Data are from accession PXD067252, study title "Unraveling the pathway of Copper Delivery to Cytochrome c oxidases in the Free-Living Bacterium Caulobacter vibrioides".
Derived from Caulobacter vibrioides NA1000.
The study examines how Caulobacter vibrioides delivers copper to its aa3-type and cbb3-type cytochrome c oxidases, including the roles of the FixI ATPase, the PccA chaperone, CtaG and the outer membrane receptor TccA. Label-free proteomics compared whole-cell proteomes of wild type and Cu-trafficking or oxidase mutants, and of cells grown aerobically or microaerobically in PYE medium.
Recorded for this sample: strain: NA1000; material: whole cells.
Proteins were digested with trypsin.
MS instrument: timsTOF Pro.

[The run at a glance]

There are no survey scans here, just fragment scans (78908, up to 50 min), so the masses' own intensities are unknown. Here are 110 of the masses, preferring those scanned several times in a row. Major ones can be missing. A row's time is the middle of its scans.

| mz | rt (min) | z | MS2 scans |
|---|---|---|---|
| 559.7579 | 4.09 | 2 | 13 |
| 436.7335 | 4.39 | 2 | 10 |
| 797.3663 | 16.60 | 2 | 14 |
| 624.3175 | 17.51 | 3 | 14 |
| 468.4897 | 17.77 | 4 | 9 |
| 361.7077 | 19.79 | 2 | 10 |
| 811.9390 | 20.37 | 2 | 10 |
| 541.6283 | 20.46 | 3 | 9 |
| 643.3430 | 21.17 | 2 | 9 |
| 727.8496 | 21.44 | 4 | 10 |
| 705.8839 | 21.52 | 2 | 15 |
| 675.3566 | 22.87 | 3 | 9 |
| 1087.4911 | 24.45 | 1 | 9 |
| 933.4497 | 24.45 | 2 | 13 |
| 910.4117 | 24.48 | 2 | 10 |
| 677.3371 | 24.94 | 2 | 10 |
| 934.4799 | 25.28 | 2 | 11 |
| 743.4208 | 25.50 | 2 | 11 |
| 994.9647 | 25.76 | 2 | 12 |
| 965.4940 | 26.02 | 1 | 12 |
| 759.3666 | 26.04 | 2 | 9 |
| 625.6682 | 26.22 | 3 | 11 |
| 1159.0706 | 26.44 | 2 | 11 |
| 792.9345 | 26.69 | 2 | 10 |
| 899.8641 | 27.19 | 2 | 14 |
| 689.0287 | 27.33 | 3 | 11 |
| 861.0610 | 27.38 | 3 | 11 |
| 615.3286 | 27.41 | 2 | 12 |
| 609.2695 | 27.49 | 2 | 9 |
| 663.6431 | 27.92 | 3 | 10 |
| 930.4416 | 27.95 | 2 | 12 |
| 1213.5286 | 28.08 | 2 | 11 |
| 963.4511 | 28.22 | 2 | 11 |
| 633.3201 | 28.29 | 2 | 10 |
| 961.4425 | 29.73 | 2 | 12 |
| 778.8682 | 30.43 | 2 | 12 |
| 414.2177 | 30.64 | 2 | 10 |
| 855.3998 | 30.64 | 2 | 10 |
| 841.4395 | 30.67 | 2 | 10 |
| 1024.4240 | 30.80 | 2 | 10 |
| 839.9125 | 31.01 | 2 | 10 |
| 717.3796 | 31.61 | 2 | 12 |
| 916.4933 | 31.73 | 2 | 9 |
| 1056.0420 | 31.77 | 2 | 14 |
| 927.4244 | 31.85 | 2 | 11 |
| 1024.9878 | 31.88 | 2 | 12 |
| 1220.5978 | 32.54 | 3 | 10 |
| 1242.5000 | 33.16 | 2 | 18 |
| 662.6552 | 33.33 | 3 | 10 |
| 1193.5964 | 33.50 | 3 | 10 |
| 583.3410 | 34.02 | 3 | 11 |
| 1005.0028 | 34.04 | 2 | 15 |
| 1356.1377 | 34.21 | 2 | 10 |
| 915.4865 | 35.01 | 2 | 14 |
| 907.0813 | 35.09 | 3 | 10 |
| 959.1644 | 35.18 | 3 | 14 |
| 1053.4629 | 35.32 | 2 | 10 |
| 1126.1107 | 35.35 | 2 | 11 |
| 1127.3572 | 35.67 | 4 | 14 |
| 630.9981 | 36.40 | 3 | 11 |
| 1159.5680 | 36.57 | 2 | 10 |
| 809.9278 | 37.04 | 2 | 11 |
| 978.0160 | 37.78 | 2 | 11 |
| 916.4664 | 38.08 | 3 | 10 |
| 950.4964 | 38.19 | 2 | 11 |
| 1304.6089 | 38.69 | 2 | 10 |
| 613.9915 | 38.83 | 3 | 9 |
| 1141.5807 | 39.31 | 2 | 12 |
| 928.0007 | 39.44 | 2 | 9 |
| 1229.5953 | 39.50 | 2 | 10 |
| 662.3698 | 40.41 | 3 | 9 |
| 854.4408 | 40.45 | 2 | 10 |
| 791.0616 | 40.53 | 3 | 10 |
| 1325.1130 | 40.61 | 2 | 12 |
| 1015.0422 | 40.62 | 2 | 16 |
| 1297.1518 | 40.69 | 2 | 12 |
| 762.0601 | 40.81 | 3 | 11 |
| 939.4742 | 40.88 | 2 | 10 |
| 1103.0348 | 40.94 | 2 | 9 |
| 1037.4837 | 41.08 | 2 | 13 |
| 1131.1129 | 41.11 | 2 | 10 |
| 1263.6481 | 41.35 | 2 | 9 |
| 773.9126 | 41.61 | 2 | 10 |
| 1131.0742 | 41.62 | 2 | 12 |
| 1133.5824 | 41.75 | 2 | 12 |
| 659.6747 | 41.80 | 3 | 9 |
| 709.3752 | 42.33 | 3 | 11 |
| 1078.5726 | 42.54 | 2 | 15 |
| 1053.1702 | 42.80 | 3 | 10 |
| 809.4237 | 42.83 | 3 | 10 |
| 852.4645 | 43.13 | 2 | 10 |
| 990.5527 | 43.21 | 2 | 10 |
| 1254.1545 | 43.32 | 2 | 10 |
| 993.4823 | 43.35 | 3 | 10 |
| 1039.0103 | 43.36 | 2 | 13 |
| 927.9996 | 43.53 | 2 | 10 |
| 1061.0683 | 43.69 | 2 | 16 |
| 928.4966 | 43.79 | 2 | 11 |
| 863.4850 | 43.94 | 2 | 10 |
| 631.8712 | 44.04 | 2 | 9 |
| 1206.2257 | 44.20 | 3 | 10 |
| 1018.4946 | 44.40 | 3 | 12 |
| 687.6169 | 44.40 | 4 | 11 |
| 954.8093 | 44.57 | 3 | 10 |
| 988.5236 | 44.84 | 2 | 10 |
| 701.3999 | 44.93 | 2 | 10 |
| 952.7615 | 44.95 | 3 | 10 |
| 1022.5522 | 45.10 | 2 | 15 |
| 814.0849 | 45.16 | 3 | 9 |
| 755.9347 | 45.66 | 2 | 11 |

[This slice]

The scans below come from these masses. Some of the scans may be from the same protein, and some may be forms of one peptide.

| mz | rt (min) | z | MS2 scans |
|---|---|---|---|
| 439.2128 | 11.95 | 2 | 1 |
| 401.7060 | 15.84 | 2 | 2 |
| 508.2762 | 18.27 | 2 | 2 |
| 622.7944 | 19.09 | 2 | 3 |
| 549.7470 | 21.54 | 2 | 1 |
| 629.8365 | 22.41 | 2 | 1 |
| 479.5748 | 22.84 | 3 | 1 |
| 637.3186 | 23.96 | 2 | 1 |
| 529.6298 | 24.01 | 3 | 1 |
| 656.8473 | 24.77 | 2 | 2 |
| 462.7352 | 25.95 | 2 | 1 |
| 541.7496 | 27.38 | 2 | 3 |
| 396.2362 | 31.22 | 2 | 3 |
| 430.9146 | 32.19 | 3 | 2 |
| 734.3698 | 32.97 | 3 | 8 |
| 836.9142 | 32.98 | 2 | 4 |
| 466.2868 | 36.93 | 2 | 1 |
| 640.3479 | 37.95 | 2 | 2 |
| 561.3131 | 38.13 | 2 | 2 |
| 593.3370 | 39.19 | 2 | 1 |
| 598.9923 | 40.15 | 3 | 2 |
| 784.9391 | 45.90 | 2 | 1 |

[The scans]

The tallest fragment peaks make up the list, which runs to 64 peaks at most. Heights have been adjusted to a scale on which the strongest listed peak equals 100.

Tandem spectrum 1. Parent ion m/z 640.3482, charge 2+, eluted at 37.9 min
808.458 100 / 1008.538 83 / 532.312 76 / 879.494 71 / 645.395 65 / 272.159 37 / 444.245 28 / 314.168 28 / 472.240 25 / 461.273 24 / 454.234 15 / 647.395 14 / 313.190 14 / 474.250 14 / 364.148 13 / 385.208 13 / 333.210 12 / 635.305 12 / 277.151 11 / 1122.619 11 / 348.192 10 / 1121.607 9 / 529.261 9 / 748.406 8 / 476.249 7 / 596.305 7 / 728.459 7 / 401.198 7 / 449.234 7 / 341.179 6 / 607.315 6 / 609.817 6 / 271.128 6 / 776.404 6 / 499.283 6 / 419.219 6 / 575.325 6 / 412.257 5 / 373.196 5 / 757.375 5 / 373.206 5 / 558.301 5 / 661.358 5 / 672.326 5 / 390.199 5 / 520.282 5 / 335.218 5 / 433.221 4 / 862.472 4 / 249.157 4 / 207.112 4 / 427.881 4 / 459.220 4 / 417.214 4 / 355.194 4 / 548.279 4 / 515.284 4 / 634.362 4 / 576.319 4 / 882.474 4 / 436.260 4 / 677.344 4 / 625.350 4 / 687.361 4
What each peak is: 333.210 y3, 461.273 y4, 532.312 y5, 645.395 y6, 808.458 y7, 879.494 y8, 1008.538 y9, 1121.607 y10, 272.159 b3, 401.198 b4, 472.240 b5, 635.305 b6, 444.245 y4-NH3, 515.284 y5-NH3, 862.472 y8-NH3, 454.234 b5-H2O, 373.206 a4, 348.192 internal AYI, 364.148 internal EAY, 385.208 internal ALEA, 412.257 internal IAQV, 476.249 internal YIAQ, 1122.619 y10 isotope
Interpretation: SALEAYIAQVSK
Posterior probability: 99%

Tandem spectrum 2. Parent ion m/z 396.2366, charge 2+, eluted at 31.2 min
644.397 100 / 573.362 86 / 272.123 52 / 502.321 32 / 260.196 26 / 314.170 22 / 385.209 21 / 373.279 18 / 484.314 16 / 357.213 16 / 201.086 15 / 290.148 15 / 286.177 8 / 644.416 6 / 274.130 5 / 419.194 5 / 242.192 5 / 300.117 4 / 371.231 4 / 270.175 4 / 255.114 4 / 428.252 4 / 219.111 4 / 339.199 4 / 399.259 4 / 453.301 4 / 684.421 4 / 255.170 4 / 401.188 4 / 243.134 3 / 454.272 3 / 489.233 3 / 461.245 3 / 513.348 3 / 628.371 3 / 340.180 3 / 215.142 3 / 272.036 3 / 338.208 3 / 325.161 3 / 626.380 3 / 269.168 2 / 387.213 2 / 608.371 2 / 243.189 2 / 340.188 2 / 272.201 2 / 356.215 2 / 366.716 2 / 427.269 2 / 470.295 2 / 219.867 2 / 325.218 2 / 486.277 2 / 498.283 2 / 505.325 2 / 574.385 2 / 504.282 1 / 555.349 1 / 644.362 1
What each peak is: 260.196 y2, 373.279 y3, 502.321 y4, 573.362 y5, 644.397 y6, 219.111 b2, 290.148 b3, 419.194 b4, 484.314 y4-H2O, 555.349 y5-H2O, 626.380 y6-H2O, 201.086 internal AE, 243.134 internal EI, 272.123 internal AAE, 314.170 internal AEI, 338.208 internal EIL-H2O, 356.215 internal EIL, 385.209 internal AAEI
Interpretation: FAAEILK
Posterior probability: 99%

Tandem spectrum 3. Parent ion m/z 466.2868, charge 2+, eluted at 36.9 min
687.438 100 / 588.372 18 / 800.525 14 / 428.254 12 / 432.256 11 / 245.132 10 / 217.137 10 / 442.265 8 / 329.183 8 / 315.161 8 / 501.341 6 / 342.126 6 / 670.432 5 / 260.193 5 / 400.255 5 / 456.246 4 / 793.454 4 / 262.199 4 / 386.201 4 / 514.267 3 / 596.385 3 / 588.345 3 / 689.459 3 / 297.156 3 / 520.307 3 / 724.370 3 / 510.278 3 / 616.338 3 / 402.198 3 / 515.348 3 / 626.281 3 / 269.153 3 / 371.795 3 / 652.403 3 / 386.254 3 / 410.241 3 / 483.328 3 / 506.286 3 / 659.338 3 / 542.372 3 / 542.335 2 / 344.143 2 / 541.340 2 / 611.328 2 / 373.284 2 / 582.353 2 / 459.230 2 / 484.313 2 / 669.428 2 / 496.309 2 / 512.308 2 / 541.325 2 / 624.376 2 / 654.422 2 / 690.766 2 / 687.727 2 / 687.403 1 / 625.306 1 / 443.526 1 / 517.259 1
What each peak is: 373.284 y3, 501.341 y4, 588.372 y5, 687.438 y6, 800.525 y7, 245.132 b2, 483.328 y4-H2O, 484.313 y4-NH3, 669.428 y6-H2O, 217.137 a2, 329.183 internal SQI, 442.265 internal SQIL
Interpretation: MLVSQILK
Posterior probability: 99%

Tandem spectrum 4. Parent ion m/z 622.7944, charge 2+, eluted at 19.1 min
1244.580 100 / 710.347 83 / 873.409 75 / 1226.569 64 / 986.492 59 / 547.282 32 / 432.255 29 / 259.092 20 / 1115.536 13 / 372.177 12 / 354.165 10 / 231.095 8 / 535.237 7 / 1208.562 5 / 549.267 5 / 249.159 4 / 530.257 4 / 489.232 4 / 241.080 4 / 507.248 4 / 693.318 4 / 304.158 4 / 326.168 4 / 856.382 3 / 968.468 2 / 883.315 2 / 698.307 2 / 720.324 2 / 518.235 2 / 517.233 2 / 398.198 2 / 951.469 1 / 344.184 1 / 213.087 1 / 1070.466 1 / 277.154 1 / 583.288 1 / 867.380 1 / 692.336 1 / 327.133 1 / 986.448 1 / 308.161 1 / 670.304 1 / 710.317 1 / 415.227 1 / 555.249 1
What each peak is: 304.158 y2, 432.255 y3, 547.282 y4, 710.347 y5, 873.409 y6, 986.492 y7, 1115.536 y8, 259.092 b2, 372.177 b3, 535.237 b4, 698.307 b5, 1070.466 b8, 415.227 y3-NH3, 530.257 y4-NH3, 692.336 y5-H2O, 693.318 y5-NH3, 856.382 y6-NH3, 549.267 y8-H2O^2, 241.080 b2-H2O, 354.165 b3-H2O, 517.233 b4-H2O, 231.095 a2, 344.184 a3, 507.248 a4, 670.304 a5, 1244.580 prec, 249.159 internal LY-CO, 277.154 internal LY, 327.133 internal YY
Interpretation: EELYYDKER
Posterior probability: 99%

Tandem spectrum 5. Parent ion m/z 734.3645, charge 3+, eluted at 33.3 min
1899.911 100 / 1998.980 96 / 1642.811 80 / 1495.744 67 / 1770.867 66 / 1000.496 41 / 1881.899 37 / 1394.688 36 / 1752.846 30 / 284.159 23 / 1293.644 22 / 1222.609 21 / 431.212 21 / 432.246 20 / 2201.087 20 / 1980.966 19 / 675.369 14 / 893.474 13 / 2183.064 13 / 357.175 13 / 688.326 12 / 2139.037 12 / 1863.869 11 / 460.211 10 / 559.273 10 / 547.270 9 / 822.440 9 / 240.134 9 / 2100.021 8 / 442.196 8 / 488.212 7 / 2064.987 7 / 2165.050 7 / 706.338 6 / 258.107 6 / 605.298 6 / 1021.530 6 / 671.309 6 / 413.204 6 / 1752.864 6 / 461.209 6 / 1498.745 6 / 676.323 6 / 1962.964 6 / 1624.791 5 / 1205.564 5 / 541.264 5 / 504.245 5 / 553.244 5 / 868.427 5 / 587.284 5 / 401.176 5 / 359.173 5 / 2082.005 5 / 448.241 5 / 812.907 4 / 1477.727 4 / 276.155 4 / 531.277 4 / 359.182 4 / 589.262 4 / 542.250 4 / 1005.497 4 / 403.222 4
What each peak is: 276.155 y2, 432.246 y4, 547.270 y5, 675.369 y6, 822.440 y7, 893.474 y8, 1021.530 y9, 1222.609 y11, 1293.644 y12, 1394.688 y13, 1495.744 y14, 1642.811 y15, 1770.867 y16, 1899.911 y17, 1998.980 y18, 2100.021 y19, 431.212 b4, 559.273 b5, 706.338 b6, 1477.727 y14-H2O, 1624.791 y15-H2O, 812.907 y15-H2O^2, 1752.864 y16-H2O, 1881.899 y17-H2O, 1980.966 y18-H2O, 2082.005 y19-H2O, 284.159 b3-H2O, 413.204 b4-H2O, 541.264 b5-H2O, 542.250 b5-NH3, 688.326 b6-H2O, 403.222 a4, 531.277 a5, 2201.087 prec, 258.107 internal EQ, 357.175 internal VEQ, 401.176 internal ASNQ, 504.245 internal VEQF
Interpretation: TTVEQFTTASNQAFKDGVEK
Posterior probability: 99%

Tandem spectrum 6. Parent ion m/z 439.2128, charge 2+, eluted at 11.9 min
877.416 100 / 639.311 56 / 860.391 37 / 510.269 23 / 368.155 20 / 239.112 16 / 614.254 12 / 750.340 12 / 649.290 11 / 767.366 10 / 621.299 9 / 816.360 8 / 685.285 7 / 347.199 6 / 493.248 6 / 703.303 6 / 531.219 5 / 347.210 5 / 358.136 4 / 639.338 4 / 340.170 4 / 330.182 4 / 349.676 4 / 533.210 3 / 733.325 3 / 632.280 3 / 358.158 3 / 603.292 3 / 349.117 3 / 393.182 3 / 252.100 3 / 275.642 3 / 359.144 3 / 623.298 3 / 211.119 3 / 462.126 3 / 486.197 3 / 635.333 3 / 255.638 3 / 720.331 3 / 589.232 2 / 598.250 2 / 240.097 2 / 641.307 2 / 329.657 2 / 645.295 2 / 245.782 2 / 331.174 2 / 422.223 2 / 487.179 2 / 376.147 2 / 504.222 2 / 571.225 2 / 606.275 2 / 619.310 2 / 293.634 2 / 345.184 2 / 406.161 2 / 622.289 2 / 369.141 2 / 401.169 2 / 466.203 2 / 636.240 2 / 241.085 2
What each peak is: no assignments
Interpretation: none found

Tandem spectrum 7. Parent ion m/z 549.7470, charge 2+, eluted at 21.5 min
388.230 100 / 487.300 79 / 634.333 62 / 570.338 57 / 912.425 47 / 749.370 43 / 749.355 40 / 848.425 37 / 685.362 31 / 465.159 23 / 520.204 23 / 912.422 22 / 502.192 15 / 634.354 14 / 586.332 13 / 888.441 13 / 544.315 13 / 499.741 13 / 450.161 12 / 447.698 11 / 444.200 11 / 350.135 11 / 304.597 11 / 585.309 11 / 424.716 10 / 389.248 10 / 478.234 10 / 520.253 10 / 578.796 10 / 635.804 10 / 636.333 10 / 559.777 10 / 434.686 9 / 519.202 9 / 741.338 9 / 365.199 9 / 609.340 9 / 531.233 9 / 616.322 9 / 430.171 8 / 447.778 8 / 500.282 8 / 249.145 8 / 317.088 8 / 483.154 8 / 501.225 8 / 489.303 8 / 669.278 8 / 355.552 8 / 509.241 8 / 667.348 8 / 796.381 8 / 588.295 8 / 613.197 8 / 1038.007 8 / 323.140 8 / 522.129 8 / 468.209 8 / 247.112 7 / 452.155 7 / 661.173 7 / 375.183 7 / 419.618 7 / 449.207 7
What each peak is: 388.230 y4, 487.300 y5, 634.333 y6, 749.355 y7, 375.183 y7^2, 912.425 y8, 350.135 b3, 465.159 b4, 570.338 y6-CH4SO, 685.362 y7-CH4SO, 848.425 y8-CH4SO
Interpretation: GEYDM[Oxidation]VGVGR
Posterior probability: 99%

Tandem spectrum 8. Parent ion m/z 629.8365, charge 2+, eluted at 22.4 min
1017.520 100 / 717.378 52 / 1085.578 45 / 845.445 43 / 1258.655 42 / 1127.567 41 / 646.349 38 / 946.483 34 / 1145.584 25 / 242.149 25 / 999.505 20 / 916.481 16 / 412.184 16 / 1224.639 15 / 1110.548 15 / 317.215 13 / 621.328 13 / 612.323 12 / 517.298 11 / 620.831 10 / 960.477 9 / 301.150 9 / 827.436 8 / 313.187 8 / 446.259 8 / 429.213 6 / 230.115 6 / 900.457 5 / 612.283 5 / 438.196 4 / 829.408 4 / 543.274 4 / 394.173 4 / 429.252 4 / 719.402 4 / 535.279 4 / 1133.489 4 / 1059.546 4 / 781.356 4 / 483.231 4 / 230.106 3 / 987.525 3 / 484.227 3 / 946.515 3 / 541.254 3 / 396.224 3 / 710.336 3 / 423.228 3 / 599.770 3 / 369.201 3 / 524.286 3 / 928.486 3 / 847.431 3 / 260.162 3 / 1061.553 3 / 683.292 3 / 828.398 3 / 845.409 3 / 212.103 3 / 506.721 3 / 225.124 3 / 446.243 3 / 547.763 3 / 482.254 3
What each peak is: 317.215 y3, 446.259 y4, 517.298 y5, 646.349 y6, 717.378 y7, 845.445 y8, 423.228 y8^2, 946.483 y9, 1017.520 y10, 1145.584 y11, 242.149 b2, 313.187 b3, 827.436 y8-H2O, 828.398 y8-NH3, 928.486 y9-H2O, 999.505 y10-H2O, 1127.567 y11-H2O, 225.124 b2-NH3, 396.224 b4-H2O, 524.286 b5-H2O, 620.831 prec-H2O^2, 621.328 prec-NH3^2, 212.103 internal TQ-H2O, 230.115 internal TQ, 301.150 internal QAT, 429.213 internal QATQ
Interpretation: IQATQAEAEGLK
Posterior probability: 99%

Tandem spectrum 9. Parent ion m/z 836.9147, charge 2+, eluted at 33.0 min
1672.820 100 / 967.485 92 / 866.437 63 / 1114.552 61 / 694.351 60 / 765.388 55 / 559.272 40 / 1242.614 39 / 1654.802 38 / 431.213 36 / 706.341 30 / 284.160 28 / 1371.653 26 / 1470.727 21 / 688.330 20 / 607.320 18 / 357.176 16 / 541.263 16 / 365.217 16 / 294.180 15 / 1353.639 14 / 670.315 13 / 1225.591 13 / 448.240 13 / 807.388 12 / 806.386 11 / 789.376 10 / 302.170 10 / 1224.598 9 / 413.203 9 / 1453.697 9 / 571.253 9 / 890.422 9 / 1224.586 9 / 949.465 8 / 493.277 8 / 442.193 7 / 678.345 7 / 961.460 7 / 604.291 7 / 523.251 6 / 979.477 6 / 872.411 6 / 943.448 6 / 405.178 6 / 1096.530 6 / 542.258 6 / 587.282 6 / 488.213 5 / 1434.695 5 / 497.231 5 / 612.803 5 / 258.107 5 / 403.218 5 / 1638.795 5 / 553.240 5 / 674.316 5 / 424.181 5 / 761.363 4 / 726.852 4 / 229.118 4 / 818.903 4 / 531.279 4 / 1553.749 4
Against scan 5, this peptide measures about 528.26 Da lighter. Shared peaks include that scan's b4, b5 and b6. Shifted by that mass: that scan's y7 to 294.180 (y2 here), y8 to 365.217 (y3 here), y9 to 493.277 (y4 here), y11 to 694.351 (y6 here), y12 to 765.388 (y7 here).
What each peak is: 294.180 y2, 365.217 y3, 493.277 y4, 607.320 y5, 694.351 y6, 765.388 y7, 866.437 y8, 967.485 y9, 1114.552 y10, 1242.614 y11, 1371.653 y12, 1470.727 y13, 302.170 b3, 431.213 b4, 559.272 b5, 706.341 b6, 807.388 b7, 979.477 b9, 949.465 y9-H2O, 1224.598 y11-H2O, 1225.591 y11-NH3, 612.803 y11-H2O^2, 1353.639 y12-H2O, 1453.697 y13-NH3, 726.852 y13-H2O^2, 1553.749 y14-H2O, 284.160 b3-H2O, 413.203 b4-H2O, 541.263 b5-H2O, 688.330 b6-H2O, 789.376 b7-H2O, 890.422 b8-H2O, 961.460 b9-H2O, 403.218 a4, 531.279 a5, 678.345 a6, 1672.820 prec, 229.118 internal VE, 258.107 internal EQ, 357.176 internal VEQ, 405.178 internal EQF
Interpretation: TTVEQFTTASNQAFK
Posterior probability: 99%

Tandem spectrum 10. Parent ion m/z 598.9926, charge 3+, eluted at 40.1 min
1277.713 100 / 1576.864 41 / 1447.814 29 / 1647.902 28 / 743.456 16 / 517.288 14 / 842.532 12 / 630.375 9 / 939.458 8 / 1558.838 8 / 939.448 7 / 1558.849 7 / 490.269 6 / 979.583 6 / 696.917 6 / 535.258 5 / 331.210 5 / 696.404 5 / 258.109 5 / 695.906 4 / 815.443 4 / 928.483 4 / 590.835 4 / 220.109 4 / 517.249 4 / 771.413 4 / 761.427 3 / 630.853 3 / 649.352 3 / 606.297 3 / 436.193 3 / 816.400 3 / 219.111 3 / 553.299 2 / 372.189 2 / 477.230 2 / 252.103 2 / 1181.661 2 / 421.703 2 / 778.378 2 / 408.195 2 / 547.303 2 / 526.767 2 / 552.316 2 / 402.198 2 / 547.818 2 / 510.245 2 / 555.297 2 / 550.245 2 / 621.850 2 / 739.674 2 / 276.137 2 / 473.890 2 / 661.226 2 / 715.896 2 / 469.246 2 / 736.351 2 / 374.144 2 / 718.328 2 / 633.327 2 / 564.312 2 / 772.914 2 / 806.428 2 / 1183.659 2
What each peak is: 331.210 y3, 517.288 y4, 630.375 y5, 743.456 y6, 842.532 y7, 979.583 y8, 590.835 y10^2, 1277.713 y11, 695.906 y12^2, 1447.814 y13, 1576.864 y14, 1647.902 y15, 219.111 b2, 816.400 b8, 477.230 b9^2, 526.767 b10^2, 715.896 y13-NH3^2, 1558.849 y14-H2O, 815.443 y15-H2O^2, 630.853 b12-H2O^2, 258.109 internal AEG, 436.193 internal PSNH, 696.404 y12^2 isotope
Interpretation: FAEGLPSNHVLLWGVR
Posterior probability: 99%

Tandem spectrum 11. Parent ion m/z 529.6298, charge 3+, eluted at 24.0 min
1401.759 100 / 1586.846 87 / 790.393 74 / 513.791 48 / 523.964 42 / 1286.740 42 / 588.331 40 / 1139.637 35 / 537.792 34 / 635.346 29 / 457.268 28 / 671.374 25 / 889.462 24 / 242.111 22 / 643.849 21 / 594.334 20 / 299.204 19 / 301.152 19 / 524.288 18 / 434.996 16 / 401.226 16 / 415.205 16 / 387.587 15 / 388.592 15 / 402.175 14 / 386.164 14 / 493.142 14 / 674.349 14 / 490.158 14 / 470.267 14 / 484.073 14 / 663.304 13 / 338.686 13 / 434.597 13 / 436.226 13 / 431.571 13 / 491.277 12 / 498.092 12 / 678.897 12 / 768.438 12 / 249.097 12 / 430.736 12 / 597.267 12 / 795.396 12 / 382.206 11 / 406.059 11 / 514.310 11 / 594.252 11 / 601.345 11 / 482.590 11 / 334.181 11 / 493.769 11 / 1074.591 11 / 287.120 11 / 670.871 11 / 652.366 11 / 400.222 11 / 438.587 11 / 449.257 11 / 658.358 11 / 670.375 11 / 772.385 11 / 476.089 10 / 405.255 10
What each peak is: 491.277 y5, 588.331 y6, 790.393 y8, 889.462 y9, 1074.591 y11, 537.792 y11^2, 594.334 y12^2, 1286.740 y13, 1401.759 y14, 301.152 b3, 400.222 b4, 772.385 y8-H2O, 436.226 y9-H2O^2, 635.346 y13-NH3^2, 382.206 b4-H2O, 523.964 prec-NH3^3, 242.111 internal PSG
Interpretation: GKDVLGKVDSPSGLSK
Posterior probability: 99%

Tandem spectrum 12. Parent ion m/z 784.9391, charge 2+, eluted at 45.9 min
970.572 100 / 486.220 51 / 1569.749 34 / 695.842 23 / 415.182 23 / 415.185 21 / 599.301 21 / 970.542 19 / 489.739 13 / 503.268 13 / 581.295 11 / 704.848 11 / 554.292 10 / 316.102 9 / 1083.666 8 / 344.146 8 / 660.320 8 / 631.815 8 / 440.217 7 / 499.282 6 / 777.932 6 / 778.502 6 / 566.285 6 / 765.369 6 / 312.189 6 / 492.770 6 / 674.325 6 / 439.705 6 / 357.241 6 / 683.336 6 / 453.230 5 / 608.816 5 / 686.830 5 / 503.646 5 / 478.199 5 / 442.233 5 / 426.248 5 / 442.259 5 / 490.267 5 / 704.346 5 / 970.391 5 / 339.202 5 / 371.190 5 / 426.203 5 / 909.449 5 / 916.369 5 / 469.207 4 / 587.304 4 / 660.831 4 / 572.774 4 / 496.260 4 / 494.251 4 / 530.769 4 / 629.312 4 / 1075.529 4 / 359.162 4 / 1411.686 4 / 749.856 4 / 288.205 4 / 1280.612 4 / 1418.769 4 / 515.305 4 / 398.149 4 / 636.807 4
What each peak is: 288.205 y2, 970.572 y8, 1083.666 y9, 344.146 b3, 415.182 b4, 486.220 b5, 599.301 b6, 499.282 y4-NH3, 581.295 b6-H2O
Interpretation: DEVAALPPLFDLLR
Posterior probability: 90%

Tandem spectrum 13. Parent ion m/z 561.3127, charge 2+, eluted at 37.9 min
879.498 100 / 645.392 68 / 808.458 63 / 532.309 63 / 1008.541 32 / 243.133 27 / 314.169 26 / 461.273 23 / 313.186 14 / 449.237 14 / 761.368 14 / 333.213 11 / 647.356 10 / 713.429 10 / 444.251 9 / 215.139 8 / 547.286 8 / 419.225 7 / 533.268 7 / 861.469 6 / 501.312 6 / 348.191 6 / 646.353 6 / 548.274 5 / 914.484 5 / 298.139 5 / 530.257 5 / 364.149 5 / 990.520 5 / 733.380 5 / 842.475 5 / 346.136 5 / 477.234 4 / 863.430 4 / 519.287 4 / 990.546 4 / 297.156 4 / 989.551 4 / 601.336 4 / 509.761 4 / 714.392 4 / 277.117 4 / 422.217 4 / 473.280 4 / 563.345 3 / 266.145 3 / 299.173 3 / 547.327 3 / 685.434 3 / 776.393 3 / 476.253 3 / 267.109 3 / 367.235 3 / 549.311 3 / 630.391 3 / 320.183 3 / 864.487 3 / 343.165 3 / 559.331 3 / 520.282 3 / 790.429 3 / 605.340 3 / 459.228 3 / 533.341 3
Relative to scan 1, this peptide measures about 158.07 Da lighter. The peaks in common include that scan's y3, y4, y5, y6, y7, y8 and y9. Moved by the same mass: that scan's b4 to 243.133 (b2 here), b5 to 314.169 (b3 here), b6 to 477.234 (b4 here).
What each peak is: 333.213 y3, 461.273 y4, 532.309 y5, 645.392 y6, 808.458 y7, 879.498 y8, 1008.541 y9, 243.133 b2, 314.169 b3, 477.234 b4, 990.520 y9-H2O, 459.228 b4-H2O, 215.139 a2, 449.237 a4, 299.173 internal AQV, 313.186 internal IAQ, 348.191 internal AYI, 364.149 internal EAY, 476.253 internal YIAQ
Interpretation: LEAYIAQVSK
Posterior probability: 99%

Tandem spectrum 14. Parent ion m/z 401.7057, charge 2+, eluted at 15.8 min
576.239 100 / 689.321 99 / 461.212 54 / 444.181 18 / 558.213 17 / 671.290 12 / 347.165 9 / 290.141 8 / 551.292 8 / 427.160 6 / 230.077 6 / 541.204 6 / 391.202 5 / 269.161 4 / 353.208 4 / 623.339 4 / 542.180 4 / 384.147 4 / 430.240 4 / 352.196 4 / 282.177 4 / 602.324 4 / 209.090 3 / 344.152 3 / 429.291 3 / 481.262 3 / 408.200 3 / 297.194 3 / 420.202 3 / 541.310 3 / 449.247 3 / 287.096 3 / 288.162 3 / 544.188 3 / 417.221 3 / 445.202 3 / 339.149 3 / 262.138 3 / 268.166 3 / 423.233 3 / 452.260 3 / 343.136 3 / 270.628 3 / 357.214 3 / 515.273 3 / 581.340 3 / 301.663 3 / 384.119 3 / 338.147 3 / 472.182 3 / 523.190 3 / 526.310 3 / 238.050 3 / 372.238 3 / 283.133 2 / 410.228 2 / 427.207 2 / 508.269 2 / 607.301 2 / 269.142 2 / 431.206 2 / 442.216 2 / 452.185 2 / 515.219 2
What each peak is: 290.141 y2, 347.165 y3, 461.212 y4, 576.239 y5, 689.321 y6, 444.181 y4-NH3, 230.077 internal DN
Interpretation: LLDNGDR
Posterior probability: 99%

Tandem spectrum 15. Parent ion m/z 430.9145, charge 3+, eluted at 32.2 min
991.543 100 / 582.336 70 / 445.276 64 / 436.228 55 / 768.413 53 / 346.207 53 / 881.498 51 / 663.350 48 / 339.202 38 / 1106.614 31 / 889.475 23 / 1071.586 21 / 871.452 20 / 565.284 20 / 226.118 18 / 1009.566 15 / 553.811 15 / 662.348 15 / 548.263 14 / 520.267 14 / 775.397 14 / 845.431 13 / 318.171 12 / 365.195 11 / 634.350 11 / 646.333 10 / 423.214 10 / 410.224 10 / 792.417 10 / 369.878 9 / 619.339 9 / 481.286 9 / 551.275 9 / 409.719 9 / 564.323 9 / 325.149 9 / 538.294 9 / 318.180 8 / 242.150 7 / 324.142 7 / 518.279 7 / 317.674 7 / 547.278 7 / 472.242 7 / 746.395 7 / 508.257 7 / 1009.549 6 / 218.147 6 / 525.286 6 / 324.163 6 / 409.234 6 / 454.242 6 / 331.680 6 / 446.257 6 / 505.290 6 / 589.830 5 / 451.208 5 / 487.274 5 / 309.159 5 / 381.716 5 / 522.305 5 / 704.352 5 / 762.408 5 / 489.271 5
What each peak is: 218.147 y2, 346.207 y4, 445.276 y5, 582.336 y6, 768.413 y7, 881.498 y8, 1009.566 y9, 505.290 y9^2, 1106.614 y10, 553.811 y10^2, 339.202 internal PQL, 365.195 internal HVGA, 423.214 internal WHV, 525.286 internal PQLW, 565.284 internal QLWH
Interpretation: IAPQLWHVGAAK
Posterior probability: 99%

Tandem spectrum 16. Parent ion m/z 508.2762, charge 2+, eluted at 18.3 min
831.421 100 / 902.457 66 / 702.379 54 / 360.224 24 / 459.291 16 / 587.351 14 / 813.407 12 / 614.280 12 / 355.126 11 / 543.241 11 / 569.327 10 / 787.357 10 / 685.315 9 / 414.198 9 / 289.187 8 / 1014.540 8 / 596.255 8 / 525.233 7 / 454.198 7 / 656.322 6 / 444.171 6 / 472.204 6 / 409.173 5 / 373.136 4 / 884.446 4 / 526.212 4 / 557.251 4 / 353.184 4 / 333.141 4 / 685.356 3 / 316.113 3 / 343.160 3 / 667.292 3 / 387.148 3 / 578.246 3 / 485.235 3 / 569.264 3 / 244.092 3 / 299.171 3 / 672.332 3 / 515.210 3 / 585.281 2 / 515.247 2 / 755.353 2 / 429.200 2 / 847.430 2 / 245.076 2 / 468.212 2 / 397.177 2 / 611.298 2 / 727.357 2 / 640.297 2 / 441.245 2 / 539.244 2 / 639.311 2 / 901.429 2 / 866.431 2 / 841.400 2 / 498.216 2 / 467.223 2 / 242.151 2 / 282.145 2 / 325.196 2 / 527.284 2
What each peak is: 289.187 y3, 360.224 y4, 459.291 y5, 587.351 y6, 702.379 y7, 831.421 y8, 902.457 y9, 429.200 b4, 557.251 b5, 656.322 b6, 727.357 b7, 685.356 y7-NH3, 813.407 y8-H2O, 884.446 y9-H2O, 539.244 b5-H2O, 242.151 internal VAA, 244.092 internal DQ, 245.076 internal ED, 299.171 internal QVA, 316.113 internal AED, 343.160 internal DQV, 355.126 internal EDQ-H2O, 373.136 internal EDQ, 414.198 internal DQVA, 444.171 internal AEDQ, 472.204 internal EDQV
Interpretation: LAEDQVAAAK
Posterior probability: 99%

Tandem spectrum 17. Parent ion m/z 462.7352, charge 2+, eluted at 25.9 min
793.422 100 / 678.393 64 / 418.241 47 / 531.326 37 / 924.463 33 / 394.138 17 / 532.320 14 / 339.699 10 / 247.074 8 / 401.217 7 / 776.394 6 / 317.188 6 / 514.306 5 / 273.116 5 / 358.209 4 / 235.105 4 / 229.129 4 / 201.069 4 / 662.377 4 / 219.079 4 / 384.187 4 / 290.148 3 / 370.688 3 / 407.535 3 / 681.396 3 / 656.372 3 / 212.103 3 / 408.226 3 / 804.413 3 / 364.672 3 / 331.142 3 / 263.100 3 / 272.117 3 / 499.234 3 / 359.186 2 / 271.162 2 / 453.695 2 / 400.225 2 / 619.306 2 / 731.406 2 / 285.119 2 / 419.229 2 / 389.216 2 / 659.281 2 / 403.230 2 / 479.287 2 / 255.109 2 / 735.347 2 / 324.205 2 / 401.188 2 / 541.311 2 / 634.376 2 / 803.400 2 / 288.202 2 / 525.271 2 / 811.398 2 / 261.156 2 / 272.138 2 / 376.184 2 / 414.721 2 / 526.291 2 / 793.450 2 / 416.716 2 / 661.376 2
What each peak is: 290.148 y2, 418.241 y3, 531.326 y4, 678.393 y5, 339.699 y5^2, 793.422 y6, 247.074 b2, 394.138 b3, 272.138 y2-H2O, 273.116 y2-NH3, 400.225 y3-H2O, 401.217 y3-NH3, 514.306 y4-NH3, 661.376 y5-NH3, 776.394 y6-NH3, 219.079 a2, 924.463 prec, 376.184 internal DFL
Interpretation: MDFLKDR
Posterior probability: 99%

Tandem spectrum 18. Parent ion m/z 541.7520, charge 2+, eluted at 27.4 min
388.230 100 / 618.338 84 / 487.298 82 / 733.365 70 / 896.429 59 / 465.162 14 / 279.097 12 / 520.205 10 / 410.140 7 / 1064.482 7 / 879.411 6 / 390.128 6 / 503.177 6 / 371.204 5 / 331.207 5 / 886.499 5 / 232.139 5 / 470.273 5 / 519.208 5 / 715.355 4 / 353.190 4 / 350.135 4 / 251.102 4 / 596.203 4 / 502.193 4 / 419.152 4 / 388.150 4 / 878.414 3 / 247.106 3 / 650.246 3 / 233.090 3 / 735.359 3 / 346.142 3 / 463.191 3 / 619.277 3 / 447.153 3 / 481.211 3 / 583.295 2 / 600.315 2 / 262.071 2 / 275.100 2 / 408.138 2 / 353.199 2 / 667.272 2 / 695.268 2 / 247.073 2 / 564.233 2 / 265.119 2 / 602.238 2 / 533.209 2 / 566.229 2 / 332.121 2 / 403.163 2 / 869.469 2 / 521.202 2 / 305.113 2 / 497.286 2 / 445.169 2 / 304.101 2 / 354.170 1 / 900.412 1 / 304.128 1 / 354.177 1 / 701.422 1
Against scan 7, the neutral mass is about 15.99 Da lighter. Recurring here: that scan's b3, b4, y4 and y5. Moved by the same mass: scan 7's y6 to 618.338, y7 to 733.365, y8 to 896.429.
What each peak is: 232.139 y2, 331.207 y3, 388.230 y4, 487.298 y5, 618.338 y6, 733.365 y7, 896.429 y8, 350.135 b3, 465.162 b4, 596.203 b5, 695.268 b6, 371.204 y4-NH3, 470.273 y5-NH3, 715.355 y7-H2O, 878.414 y8-H2O, 879.411 y8-NH3, 332.121 b3-H2O, 447.153 b4-H2O, 667.272 a6, 247.073 internal DM, 251.102 internal YD-CO, 279.097 internal YD, 346.142 internal DMV, 390.128 internal EYD-H2O, 403.163 internal DMVG, 408.138 internal EYD, 410.140 internal YDM
Interpretation: GEYDMVGVGR
Posterior probability: 99%

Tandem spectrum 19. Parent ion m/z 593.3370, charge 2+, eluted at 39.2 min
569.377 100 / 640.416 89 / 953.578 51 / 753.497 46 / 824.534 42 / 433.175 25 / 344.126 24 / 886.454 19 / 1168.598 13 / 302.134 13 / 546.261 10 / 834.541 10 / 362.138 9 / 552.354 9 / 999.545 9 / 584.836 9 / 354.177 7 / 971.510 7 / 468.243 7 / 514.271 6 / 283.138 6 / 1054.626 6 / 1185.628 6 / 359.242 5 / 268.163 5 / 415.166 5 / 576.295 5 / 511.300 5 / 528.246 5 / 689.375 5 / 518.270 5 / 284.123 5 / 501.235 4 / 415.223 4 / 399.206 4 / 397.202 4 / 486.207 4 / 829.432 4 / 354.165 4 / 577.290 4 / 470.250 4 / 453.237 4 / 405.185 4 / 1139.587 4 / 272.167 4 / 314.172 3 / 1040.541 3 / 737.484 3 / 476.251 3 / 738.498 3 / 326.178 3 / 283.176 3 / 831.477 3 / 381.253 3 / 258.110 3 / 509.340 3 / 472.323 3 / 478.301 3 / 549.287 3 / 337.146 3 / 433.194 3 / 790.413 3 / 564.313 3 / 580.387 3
What each peak is: 359.242 y3, 472.323 y4, 569.377 y5, 640.416 y6, 753.497 y7, 824.534 y8, 953.578 y9, 1054.626 y10, 362.138 b3, 433.175 b4, 546.261 b5, 552.354 y5-NH3, 344.126 b3-H2O, 415.166 b4-H2O, 528.246 b5-H2O, 284.123 internal TEA-H2O, 302.134 internal TEA, 314.172 internal EAL
Interpretation: MTEALAPLLAR
Posterior probability: 99%

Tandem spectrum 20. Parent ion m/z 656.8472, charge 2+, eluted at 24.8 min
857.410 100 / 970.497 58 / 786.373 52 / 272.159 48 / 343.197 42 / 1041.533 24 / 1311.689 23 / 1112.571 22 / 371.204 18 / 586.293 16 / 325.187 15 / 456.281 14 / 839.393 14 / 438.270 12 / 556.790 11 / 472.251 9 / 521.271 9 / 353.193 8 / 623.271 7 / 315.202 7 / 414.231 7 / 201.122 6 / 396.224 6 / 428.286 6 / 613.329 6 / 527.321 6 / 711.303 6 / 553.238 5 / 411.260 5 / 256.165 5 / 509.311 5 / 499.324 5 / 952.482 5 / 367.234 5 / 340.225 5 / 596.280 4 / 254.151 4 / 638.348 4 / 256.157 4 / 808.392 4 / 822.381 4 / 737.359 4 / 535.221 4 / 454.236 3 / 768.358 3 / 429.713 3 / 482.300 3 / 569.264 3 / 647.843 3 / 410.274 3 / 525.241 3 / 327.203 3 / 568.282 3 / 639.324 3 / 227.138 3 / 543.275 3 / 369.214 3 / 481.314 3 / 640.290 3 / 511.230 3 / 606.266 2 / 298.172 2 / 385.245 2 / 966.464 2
What each peak is: 371.204 y3, 472.251 y4, 586.293 y5, 786.373 y7, 857.410 y8, 970.497 y9, 1041.533 y10, 521.271 y10^2, 1112.571 y11, 556.790 y11^2, 613.329 y12^2, 201.122 b2, 272.159 b3, 343.197 b4, 456.281 b5, 527.321 b6, 353.193 y3-H2O, 454.236 y4-H2O, 568.282 y5-H2O, 569.264 y5-NH3, 639.324 y6-H2O, 768.358 y7-H2O, 839.393 y8-H2O, 952.482 y9-H2O, 254.151 b3-H2O, 325.187 b4-H2O, 438.270 b5-H2O, 509.311 b6-H2O, 638.348 b7-H2O, 315.202 a4, 428.286 a5, 499.324 a6, 647.843 prec-H2O^2, 256.165 internal LAA, 327.203 internal AALA
Interpretation: SLAALAEANTHSK
Posterior probability: 99%

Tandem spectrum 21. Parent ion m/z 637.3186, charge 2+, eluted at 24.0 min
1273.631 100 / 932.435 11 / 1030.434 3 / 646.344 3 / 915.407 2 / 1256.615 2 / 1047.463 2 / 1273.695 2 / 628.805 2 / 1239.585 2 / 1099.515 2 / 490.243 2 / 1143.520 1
What each peak is: 490.243 y3, 646.344 y4, 932.435 y7, 1047.463 y8, 1099.515 b9, 915.407 y7-NH3, 1030.434 y8-NH3, 1143.520 y9-NH3, 628.805 prec-NH3^2, 1273.631 prec
Interpretation: LLDNGDRWER
Posterior probability: 99%

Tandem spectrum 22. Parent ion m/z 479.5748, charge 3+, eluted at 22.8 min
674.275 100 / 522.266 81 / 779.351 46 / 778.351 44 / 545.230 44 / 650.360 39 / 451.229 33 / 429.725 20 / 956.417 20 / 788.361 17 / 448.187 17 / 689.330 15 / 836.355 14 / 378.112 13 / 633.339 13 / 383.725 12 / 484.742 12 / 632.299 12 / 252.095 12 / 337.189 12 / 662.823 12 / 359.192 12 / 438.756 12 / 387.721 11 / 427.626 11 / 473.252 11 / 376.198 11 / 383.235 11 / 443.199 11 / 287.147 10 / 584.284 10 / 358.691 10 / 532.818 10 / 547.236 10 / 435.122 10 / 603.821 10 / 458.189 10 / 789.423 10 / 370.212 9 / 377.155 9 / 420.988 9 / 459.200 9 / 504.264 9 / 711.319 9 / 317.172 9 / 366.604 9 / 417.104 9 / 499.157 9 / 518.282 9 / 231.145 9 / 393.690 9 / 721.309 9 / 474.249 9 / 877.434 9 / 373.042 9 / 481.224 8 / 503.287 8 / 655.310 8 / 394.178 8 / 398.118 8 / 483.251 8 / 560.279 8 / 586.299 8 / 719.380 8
What each peak is: 451.229 y3, 522.266 y4, 650.360 y5, 504.264 y8^2, 545.230 b5, 674.275 b6, 394.178 b7^2, 633.339 y5-NH3, 317.172 y5-NH3^2, 484.742 b9-H2O^2
Interpretation: EGRSDELKAFER
Posterior probability: 99%

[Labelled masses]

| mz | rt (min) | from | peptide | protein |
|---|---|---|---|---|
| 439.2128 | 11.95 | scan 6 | not assigned | - |
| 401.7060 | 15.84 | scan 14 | LLDNGDR | nuoI |
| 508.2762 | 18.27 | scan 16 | LAEDQVAAAK | PHB granule-associated protein, phasin2 (A0A0H3CBK2) |
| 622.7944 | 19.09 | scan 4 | EELYYDKER | nuoI |
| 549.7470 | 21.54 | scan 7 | GEYDM[Oxidation]VGVGR | Old yellow enzyme (OYE)-family NADH:flavin oxidoreductase (A0A0H3C8H7) |
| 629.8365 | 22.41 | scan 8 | IQATQAEAEGLK | CBS domain containing protein (A0A0H3CBA0) |
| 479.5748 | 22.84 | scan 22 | EGRSDELKAFER | Old yellow enzyme (OYE)-family NADH:flavin oxidoreductase (A0A0H3C8H7) |
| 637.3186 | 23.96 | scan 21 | LLDNGDRWER | nuoI |
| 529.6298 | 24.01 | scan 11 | GKDVLGKVDSPSGLSK | Old yellow enzyme (OYE)-family NADH:flavin oxidoreductase (A0A0H3C8H7) |
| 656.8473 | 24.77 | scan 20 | SLAALAEANTHSK | PHB granule-associated protein, phasin2 (A0A0H3CBK2) |
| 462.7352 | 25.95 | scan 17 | MDFLKDR | Uncharacterized protein (A0A0H3C7L3) |
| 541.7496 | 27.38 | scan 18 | GEYDMVGVGR | Old yellow enzyme (OYE)-family NADH:flavin oxidoreductase (A0A0H3C8H7) |
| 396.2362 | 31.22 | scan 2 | FAAEILK | Old yellow enzyme (OYE)-family NADH:flavin oxidoreductase (A0A0H3C8H7) |
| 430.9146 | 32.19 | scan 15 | IAPQLWHVGAAK | Old yellow enzyme (OYE)-family NADH:flavin oxidoreductase (A0A0H3C8H7) |
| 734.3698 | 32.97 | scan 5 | TTVEQFTTASNQAFKDGVEK | PHB granule-associated protein, phasin2 (A0A0H3CBK2) |
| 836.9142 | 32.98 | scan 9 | TTVEQFTTASNQAFK | PHB granule-associated protein, phasin2 (A0A0H3CBK2) |
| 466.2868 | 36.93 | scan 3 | MLVSQILK | CBS domain containing protein (A0A0H3CBA0) |
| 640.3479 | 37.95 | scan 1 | SALEAYIAQVSK | PHB granule-associated protein, phasin2 (A0A0H3CBK2) |
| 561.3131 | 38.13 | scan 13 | LEAYIAQVSK | PHB granule-associated protein, phasin2 (A0A0H3CBK2) |
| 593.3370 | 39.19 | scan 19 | MTEALAPLLAR | ATP-dependent protease subunit (A0A0H3C846) |
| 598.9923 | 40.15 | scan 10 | FAEGLPSNHVLLWGVR | ATP-dependent protease subunit (A0A0H3C846) |
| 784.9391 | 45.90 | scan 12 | DEVAALPPLFDLLR | ATP-dependent protease subunit (A0A0H3C846) |

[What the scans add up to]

- Scans 1, 5, 9, 13, 16 and 20: 6 peptides of PHB granule-associated protein, phasin2 (CCNA_02242, A0A0H3CBK2). These scans cover residues 9-41, 72-81 and 102-113 of its 144 residues.
- Scans 2, 7, 11, 15, 18 and 22: 5 peptides of Old yellow enzyme (OYE)-family NADH:flavin oxidoreductase (CCNA_02213, A0A0H3C8H7). These scans cover residues 99-126, 199-205, 322-331 and 345-356 of its 363 residues.
- Scans 3 and 8: 2 peptides of CBS domain containing protein (CCNA_02709, A0A0H3CBA0). These scans cover residues 1-8 and 126-137 of its 143 residues.
- Scans 4, 14 and 21: 3 peptides of NADH-quinone oxidoreductase subunit I (nuoI, Q9A6Y4). These scans cover residues 132-150 of its 163 residues.
- Scans 10, 12 and 19: 3 peptides of ATP-dependent protease subunit (CCNA_02072, A0A0H3C846). These scans cover residues 1-11, 74-89 and 119-132 of its 279 residues.